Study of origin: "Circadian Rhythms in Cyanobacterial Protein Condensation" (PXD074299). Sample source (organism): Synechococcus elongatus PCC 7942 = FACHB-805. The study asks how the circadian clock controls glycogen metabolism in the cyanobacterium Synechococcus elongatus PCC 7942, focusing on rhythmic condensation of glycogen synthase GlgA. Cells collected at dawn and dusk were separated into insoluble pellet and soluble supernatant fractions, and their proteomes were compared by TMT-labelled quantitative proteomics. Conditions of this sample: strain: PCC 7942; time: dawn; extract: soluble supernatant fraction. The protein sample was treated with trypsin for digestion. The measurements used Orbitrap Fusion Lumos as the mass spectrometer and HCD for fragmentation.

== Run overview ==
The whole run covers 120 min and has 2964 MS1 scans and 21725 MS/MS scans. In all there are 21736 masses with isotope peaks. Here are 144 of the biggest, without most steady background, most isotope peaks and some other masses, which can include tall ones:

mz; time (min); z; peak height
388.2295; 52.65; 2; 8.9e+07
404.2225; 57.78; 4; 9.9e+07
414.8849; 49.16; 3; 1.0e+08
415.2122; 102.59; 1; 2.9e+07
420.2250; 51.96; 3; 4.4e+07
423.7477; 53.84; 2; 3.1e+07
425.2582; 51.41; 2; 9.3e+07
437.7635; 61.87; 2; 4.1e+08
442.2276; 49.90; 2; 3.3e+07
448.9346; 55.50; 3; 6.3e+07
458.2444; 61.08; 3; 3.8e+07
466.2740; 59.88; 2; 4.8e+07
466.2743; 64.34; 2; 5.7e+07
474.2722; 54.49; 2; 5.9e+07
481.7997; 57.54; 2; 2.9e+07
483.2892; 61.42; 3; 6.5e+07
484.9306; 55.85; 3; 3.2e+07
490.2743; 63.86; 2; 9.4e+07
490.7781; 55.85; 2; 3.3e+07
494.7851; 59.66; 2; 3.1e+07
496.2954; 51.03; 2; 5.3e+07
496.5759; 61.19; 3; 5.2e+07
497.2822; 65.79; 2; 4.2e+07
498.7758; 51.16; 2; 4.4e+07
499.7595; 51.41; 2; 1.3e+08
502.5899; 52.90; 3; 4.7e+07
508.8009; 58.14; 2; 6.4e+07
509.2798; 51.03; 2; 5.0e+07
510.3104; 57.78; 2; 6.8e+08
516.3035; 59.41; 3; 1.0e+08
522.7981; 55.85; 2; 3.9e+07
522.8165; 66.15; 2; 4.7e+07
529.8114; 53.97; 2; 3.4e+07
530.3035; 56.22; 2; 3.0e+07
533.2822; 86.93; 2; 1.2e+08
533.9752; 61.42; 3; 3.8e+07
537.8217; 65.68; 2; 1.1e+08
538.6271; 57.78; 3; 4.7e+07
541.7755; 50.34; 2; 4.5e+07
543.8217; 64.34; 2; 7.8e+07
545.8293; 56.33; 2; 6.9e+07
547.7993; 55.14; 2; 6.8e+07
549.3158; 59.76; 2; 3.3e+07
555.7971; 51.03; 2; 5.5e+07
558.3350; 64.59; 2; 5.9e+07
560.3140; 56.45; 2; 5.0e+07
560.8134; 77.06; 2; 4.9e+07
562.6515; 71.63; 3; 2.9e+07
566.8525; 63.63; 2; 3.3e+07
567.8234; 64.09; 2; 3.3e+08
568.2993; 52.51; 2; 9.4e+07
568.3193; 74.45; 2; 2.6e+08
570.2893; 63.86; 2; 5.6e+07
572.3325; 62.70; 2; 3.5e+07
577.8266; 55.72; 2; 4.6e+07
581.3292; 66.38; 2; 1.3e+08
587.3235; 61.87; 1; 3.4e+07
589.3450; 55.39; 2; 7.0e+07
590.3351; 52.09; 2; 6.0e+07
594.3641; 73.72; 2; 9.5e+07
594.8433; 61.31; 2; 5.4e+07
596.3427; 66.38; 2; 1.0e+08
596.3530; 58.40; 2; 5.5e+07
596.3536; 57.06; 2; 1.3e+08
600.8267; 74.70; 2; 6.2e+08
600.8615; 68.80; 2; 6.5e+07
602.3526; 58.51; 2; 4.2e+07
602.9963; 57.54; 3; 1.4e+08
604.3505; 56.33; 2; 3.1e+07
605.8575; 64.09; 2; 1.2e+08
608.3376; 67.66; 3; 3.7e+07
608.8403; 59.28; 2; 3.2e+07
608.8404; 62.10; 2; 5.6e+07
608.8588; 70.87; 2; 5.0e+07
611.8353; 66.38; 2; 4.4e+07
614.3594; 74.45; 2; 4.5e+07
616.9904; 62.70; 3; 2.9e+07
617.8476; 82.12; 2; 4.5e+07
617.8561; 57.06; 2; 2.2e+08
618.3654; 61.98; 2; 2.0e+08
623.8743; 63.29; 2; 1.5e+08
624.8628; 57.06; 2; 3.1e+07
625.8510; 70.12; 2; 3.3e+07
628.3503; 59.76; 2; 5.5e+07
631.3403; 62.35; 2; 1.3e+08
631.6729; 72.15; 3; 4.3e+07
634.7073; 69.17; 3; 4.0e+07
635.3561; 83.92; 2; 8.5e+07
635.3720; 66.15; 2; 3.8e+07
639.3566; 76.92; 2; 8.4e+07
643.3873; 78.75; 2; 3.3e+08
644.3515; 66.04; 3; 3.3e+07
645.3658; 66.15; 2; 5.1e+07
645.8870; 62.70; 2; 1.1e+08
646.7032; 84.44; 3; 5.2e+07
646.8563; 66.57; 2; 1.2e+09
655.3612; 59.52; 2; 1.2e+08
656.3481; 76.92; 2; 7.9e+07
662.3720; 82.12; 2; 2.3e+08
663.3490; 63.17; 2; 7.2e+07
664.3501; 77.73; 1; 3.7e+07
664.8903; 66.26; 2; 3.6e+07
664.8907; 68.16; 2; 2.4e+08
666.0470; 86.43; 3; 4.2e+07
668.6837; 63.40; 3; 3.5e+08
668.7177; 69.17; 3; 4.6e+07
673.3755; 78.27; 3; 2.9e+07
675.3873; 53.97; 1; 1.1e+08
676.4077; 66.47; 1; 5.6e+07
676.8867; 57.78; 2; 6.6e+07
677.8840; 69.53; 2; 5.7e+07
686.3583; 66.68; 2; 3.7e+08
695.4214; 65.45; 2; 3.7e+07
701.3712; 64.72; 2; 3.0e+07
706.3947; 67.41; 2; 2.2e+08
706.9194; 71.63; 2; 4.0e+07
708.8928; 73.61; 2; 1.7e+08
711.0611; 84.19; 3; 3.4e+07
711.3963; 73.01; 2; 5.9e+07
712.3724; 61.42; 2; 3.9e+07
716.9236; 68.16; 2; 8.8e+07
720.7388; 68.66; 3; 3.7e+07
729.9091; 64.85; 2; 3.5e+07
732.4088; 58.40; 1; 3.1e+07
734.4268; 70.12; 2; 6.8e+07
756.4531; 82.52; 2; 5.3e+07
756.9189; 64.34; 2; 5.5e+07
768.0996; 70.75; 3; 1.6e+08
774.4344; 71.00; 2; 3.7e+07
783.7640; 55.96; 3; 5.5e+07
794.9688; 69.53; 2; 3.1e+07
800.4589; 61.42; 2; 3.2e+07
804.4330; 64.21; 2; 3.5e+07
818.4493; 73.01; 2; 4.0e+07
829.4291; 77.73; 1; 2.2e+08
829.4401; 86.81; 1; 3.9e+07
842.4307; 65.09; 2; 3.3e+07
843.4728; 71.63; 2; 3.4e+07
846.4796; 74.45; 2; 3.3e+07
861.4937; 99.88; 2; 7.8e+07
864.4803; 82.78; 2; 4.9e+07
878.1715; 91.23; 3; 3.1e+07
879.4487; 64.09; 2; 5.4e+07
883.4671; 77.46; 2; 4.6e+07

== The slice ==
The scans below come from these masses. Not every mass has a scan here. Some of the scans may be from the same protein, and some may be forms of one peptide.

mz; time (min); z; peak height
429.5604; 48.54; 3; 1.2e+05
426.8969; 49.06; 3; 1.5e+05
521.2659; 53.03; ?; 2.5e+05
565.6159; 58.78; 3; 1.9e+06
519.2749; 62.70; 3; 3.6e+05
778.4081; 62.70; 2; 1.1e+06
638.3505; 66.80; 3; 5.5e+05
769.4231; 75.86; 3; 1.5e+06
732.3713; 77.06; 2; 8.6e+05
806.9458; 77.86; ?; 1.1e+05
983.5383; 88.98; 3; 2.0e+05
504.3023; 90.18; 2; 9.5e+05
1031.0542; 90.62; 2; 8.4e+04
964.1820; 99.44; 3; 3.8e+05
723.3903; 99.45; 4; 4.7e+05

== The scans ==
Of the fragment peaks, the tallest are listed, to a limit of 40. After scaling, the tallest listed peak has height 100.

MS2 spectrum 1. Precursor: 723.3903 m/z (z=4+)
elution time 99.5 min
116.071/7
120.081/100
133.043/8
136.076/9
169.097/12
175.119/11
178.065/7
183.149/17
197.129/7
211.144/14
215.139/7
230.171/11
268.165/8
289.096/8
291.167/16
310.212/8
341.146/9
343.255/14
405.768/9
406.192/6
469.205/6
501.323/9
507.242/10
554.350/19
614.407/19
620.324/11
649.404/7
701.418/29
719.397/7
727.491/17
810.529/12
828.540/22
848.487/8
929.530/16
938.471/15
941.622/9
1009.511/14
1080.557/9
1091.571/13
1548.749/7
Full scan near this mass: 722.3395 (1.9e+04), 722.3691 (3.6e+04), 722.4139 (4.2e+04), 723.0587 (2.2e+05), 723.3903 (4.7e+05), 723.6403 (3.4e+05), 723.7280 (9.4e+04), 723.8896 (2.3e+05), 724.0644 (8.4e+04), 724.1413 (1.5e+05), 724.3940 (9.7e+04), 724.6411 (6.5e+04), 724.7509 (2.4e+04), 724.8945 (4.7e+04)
Matched peaks:
175.119	y1
649.404	y5
938.471	y7
1009.511	y8
1080.557	y9
1548.749	y13
343.255	b1
501.323	b3
614.407	b4
727.491	b5
828.540	b6
941.622	b7
810.529	b6-H2O
197.129	internal TL-H2O
215.139	internal TL
289.096	internal C(cam)Q
341.146	internal QPD
469.205	internal QPDQ
120.081	immonium F
133.043	immonium C(cam)
230.171	whole tag
Likeliest peptide: (tmt)-LGTLLTIIC(cam)QPDQQAAC(cam)ETILFR (0.99)

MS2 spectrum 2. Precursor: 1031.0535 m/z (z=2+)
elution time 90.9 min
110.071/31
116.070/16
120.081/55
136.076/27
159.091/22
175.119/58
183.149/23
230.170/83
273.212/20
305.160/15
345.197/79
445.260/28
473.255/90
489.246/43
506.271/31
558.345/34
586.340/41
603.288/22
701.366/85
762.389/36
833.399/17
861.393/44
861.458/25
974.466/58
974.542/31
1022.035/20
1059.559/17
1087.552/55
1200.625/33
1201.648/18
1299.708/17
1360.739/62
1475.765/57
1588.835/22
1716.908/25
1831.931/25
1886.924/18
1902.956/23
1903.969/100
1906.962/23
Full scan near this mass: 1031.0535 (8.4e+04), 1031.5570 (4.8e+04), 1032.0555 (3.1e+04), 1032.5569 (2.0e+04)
Matched peaks:
175.119	y1
506.271	y4
762.389	y7
861.458	y8
974.542	y9
1360.739	y12
1475.765	y13
1588.835	y14
1716.908	y15
345.197	b1
473.255	b2
586.340	b3
701.366	b4
861.393	b5
1087.552	b7
1299.708	b9
305.160	y2-NH3
489.246	y4-NH3
603.288	y5-NH3
445.260	a2
558.345	a3
833.399	a5
1059.559	a7
120.081	immonium F
230.170	whole tag
Likeliest peptide: (tmt)-DQIDC(cam)LILVAANPSFR (0.99)

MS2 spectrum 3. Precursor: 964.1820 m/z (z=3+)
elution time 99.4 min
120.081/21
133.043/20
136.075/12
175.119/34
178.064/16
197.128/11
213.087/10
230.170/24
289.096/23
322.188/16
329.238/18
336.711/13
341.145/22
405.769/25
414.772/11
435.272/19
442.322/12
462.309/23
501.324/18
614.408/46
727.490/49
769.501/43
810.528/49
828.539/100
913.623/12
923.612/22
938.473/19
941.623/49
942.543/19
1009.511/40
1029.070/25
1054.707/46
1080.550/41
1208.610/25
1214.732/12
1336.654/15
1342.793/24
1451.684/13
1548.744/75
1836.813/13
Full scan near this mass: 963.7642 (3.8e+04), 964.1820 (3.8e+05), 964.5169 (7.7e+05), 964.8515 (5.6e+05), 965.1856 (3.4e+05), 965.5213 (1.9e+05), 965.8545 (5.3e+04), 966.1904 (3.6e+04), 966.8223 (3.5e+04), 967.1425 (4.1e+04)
Same neutral mass as scan 1, at another charge and at about the same time. Shared peaks include that scan's b5, b6, b7, y1, y7, y8, y9 and y13.
Matched peaks:
175.119	y1
322.188	y2
435.272	y3
938.473	y7
1009.511	y8
1080.550	y9
1208.610	y10
1336.654	y11
1451.684	y12
1548.744	y13
501.324	b3
614.408	b4
727.490	b5
828.539	b6
941.623	b7
1054.707	b8
1214.732	b9
1342.793	b10
810.528	b6-H2O
923.612	b7-H2O
913.623	a7
213.087	internal PD
289.096	internal C(cam)Q
341.145	internal QPD
120.081	immonium F
133.043	immonium C(cam)
230.170	whole tag
Likeliest peptide: (tmt)-LGTLLTIIC(cam)QPDQQAAC(cam)ETILFR (0.99)

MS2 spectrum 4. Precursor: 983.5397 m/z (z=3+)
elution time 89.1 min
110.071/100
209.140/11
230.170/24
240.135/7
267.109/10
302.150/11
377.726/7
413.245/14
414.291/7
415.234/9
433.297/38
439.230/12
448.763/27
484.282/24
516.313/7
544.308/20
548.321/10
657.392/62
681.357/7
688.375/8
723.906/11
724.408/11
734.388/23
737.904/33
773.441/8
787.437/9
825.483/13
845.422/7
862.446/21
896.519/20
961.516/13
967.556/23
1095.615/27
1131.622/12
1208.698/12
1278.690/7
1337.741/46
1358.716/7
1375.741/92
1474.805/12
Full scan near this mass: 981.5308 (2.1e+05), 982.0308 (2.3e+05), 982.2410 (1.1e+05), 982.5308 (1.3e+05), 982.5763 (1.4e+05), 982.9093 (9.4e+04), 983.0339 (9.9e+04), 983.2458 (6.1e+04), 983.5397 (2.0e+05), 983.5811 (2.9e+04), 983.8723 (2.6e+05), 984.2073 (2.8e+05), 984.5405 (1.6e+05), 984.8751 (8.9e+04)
Matched peaks:
433.297	y2
548.321	y3
734.388	y5
862.446	y6
961.516	y7
1131.622	y9
1278.690	y10
1375.741	y11
688.375	y11^2+
544.308	b3
657.392	b4
825.483	b6
896.519	b7
967.556	b8
1095.615	b9
1208.698	b10
1337.741	b11
1474.805	b12
737.904	b12^2+
787.437	b13^2+
845.422	y6-NH3
1358.716	y11-NH3
516.313	a3
240.135	internal PAA
267.109	internal EH
302.150	internal PFG
415.234	internal PFGL
439.230	internal PAAAQ
110.071	immonium H
230.170	whole tag
Likeliest peptide: (tmt)-AGWLPAAAQIEHVPFGLVQGEDGK(tmt) (0.99)

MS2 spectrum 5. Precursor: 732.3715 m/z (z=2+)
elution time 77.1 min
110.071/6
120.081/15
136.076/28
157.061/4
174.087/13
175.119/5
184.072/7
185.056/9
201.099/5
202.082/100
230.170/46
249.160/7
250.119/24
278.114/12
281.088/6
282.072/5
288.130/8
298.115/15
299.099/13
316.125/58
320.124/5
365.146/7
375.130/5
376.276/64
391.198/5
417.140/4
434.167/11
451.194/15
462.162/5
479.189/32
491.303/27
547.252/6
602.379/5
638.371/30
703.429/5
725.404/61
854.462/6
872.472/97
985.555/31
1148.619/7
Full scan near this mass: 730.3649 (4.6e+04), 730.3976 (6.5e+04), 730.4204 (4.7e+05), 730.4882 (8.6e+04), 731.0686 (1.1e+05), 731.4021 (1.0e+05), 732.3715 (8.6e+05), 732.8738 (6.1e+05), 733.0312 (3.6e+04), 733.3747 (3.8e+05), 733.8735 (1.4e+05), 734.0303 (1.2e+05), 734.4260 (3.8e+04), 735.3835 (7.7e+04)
Matched peaks:
376.276	y1
491.303	y2
638.371	y3
725.404	y4
872.472	y5
985.555	y6
1148.619	y7
202.082	b2
316.125	b3
479.189	b4
854.462	y5-H2O
184.072	b2-H2O
185.056	b2-NH3
298.115	b3-H2O
299.099	b3-NH3
462.162	b4-NH3
174.087	a2
288.130	a3
451.194	a4
250.119	internal NY-CO
278.114	internal NY
365.146	internal SNY
391.198	internal NYI
120.081	immonium F
136.076	immonium Y
230.170	whole tag
Likeliest peptide: NSNYIFSFDK(tmt) (0.99)

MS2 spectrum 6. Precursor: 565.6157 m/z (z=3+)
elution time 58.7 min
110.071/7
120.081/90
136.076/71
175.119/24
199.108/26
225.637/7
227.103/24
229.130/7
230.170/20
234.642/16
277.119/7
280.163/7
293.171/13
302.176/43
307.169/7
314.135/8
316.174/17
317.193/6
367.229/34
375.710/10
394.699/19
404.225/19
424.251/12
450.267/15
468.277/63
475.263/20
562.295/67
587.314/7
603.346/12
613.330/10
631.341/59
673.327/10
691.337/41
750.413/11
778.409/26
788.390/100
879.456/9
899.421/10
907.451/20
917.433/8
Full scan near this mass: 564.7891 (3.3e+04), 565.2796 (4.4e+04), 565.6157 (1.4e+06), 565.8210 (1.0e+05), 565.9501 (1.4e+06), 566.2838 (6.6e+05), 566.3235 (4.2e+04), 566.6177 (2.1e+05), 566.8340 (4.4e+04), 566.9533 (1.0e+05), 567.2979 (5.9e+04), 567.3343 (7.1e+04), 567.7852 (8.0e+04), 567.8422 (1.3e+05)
Matched peaks:
175.119	y1
317.193	y3
404.225	y4
475.263	y5
562.295	y6
691.337	y7
788.390	y8
394.699	y8^2+
917.433	y9
367.229	b1
468.277	b2
234.642	b2^2+
631.341	b3
316.174	b3^2+
778.409	b4
907.451	b5
229.130	y2-NH3
673.327	y7-H2O
899.421	y9-H2O
450.267	b2-H2O
225.637	b2-H2O^2+
613.330	b3-H2O
307.169	b3-H2O^2+
603.346	a3
750.413	a4
879.456	a5
199.108	internal EP-CO
227.103	internal EP
277.119	internal FE
314.135	internal PES
110.071	immonium H
120.081	immonium F
136.076	immonium Y
230.170	whole tag
Likeliest peptide: (tmt)-HTYFEPESASAAR (0.99)

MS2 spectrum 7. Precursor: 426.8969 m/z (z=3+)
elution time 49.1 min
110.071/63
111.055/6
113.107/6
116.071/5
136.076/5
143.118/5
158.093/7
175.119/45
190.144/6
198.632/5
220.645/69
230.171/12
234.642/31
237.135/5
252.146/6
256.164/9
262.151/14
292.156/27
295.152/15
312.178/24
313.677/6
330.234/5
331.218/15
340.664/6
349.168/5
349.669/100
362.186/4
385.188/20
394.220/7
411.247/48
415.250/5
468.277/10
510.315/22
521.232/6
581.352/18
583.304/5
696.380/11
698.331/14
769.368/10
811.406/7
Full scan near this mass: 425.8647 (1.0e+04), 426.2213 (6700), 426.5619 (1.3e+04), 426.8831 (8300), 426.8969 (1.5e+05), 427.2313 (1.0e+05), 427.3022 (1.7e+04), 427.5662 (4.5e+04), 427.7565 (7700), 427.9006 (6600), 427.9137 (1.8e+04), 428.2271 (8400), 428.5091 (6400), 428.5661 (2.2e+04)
Matched peaks:
175.119	y1
312.178	y2
411.247	y3
510.315	y4
581.352	y5
696.380	y6
811.406	y7
331.218	b1
468.277	b2
234.642	b2^2+
583.304	b3
292.156	b3^2+
698.331	b4
349.669	b4^2+
769.368	b5
385.188	b5^2+
158.093	y1-NH3
295.152	y2-NH3
394.220	y3-NH3
340.664	b4-H2O^2+
237.135	internal VH
110.071	immonium H
230.171	whole tag
Likeliest peptide: (tmt)-THDDAVVHR (0.99)

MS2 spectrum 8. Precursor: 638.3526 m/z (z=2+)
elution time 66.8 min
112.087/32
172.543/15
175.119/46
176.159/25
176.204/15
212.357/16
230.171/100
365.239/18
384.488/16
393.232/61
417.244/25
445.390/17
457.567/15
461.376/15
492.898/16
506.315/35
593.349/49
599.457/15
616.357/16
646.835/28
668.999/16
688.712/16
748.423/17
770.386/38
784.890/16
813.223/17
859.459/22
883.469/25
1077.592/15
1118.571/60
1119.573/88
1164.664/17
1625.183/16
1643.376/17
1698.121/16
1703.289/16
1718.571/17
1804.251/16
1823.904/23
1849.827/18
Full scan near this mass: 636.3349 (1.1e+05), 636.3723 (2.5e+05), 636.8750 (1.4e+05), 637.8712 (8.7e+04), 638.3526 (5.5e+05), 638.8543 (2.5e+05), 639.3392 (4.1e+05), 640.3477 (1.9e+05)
Matched peaks: -
Likeliest peptide: unidentified

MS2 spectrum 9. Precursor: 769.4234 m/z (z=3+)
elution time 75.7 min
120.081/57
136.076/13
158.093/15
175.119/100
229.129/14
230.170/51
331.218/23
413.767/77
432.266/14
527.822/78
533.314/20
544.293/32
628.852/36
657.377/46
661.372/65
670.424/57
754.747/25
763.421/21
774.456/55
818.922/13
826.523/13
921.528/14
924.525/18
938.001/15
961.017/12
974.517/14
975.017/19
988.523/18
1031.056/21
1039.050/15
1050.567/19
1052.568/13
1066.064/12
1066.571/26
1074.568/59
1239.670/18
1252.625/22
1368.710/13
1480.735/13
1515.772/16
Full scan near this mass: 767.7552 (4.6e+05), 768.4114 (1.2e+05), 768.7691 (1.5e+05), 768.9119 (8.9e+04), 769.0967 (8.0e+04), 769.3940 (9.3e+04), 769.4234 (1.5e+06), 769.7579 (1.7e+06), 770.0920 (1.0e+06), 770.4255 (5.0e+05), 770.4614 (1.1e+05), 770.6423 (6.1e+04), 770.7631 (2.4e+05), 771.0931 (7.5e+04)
Matched peaks:
175.119	y1
670.424	y6
826.523	y7
413.767	y7^2+
527.822	y9^2+
628.852	y11^2+
938.001	y16^2+
988.523	y17^2+
331.218	b1
432.266	b2
533.314	b3
661.372	b4
774.456	b5
921.528	b6
1050.567	b7
1252.625	b9
1480.735	b11
818.922	b12^2+
974.517	b15^2+
1031.056	b16^2+
1066.571	b17^2+
158.093	y1-NH3
229.129	y2-NH3
924.525	y8-NH3
1239.670	y11-NH3
1368.710	y12-NH3
1515.772	y13-NH3
763.421	precursor-H2O^3+
120.081	immonium F
230.170	whole tag
975.017	b15^2+ 13C
Likeliest peptide: (tmt)-TTTQLFESDLDRPTLIAR (0.99)

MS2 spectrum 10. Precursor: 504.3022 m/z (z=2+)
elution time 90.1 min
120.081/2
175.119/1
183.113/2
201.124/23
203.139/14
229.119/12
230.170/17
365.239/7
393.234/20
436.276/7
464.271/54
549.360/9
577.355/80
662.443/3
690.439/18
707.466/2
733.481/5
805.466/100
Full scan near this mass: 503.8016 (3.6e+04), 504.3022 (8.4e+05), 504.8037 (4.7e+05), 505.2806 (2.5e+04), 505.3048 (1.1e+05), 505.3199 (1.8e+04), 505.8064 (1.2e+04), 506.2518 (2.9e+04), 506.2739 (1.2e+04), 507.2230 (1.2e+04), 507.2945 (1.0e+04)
Matched peaks:
203.139	y2
393.234	b1
464.271	b2
577.355	b3
690.439	b4
805.466	b5
365.239	a1
436.276	a2
549.360	a3
662.443	a4
201.124	internal LD-CO
229.119	internal LD
230.170	whole tag
Likeliest peptide: (tmt)-YALLDLA (0.99)

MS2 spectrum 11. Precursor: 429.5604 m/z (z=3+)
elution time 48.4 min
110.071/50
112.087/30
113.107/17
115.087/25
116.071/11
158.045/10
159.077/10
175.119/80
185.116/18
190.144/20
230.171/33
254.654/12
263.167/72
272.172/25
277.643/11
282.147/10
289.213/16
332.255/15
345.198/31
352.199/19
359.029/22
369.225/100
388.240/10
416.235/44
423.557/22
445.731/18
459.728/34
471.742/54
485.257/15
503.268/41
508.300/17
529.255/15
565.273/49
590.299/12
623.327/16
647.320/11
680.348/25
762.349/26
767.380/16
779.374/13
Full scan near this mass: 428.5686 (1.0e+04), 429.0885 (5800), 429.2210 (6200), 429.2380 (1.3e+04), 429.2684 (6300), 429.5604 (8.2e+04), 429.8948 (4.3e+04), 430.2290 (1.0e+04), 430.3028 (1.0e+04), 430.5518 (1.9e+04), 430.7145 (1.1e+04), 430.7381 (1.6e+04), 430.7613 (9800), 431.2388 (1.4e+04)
Matched peaks:
175.119	y1
272.172	y2
369.225	y3
185.116	y3^2+
263.167	y4^2+
471.742	y9^2+
345.198	b1
416.235	b2
503.268	b3
590.299	b4
647.320	b5
762.349	b6
459.728	b7^2+
352.199	y3-NH3
508.300	y4-NH3
254.654	y4-NH3^2+
623.327	y5-NH3
680.348	y6-NH3
767.380	y7-NH3
485.257	b3-H2O
388.240	a2
423.557	precursor-H2O^3+
159.077	internal AS
112.087	immonium R-NH3
230.171	whole tag
Likeliest peptide: (tmt)-DASSGDRPPR (0.99)

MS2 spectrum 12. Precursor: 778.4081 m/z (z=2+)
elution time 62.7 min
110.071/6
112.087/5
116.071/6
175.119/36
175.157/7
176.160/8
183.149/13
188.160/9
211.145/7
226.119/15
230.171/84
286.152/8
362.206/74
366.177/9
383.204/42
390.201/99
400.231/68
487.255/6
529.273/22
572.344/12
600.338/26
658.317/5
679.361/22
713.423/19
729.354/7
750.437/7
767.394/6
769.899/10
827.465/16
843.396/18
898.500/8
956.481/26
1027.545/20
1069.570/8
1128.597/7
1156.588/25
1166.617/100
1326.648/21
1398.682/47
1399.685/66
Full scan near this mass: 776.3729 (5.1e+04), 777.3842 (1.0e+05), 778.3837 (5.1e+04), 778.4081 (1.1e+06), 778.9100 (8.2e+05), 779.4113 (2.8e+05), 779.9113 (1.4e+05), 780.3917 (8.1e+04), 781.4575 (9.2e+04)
Matched peaks:
175.119	y1
400.231	y3
529.273	y4
658.317	y5
729.354	y6
843.396	y7
956.481	y8
1069.570	y9
1166.617	y10
390.201	b1
487.255	b2
600.338	b3
713.423	b4
827.465	b5
898.500	b6
1027.545	b7
1156.588	b8
286.152	y2-NH3
383.204	y3-NH3
362.206	a1
572.344	a3
1128.597	a8
769.899	precursor-NH3^2+
183.149	internal PI-CO
211.145	internal PI
226.119	internal PQ
112.087	immonium R-NH3
230.171	whole tag
Likeliest peptide: (tmt)-C(cam)PILNAEEPQR (0.99)

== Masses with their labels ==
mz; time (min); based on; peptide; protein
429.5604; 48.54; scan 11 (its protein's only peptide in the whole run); (tmt)-DASSGDRPPR; HAD family hydrolase (Q31QE4) (rests on one peptide)
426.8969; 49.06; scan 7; (tmt)-THDDAVVHR; hisD
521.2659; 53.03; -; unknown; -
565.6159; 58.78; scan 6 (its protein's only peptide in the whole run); (tmt)-HTYFEPESASAAR; Glycine cleavage T-protein-like (Q31PN5) (rests on one peptide)
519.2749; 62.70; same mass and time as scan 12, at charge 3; (tmt)-C(cam)PILNAEEPQR; argS
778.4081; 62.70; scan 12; (tmt)-C(cam)PILNAEEPQR; argS
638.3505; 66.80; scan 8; unknown; -
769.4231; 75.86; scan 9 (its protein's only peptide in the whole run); (tmt)-TTTQLFESDLDRPTLIAR; Cofactor assembly of complex C subunit B (Q31QG2) (rests on one peptide)
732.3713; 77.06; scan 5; NSNYIFSFDK(tmt); argS
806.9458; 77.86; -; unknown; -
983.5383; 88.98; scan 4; (tmt)-AGWLPAAAQIEHVPFGLVQGEDGK(tmt); argS
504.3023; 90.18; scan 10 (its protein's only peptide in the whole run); (tmt)-YALLDLA; dpdX (rests on one peptide)
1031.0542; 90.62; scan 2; (tmt)-DQIDC(cam)LILVAANPSFR; kaiA
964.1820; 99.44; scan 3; (tmt)-LGTLLTIIC(cam)QPDQQAAC(cam)ETILFR; Putative nickel insertion protein (A0A0H3K407)
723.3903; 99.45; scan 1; (tmt)-LGTLLTIIC(cam)QPDQQAAC(cam)ETILFR; Putative nickel insertion protein (A0A0H3K407)

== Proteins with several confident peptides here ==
- Scans 4, 5 and 12: 3 peptides of Arginine--tRNA ligase (argS, Q8KPU9). These scans cover residues 359-382, 447-456 and 545-555 of its 584 residues.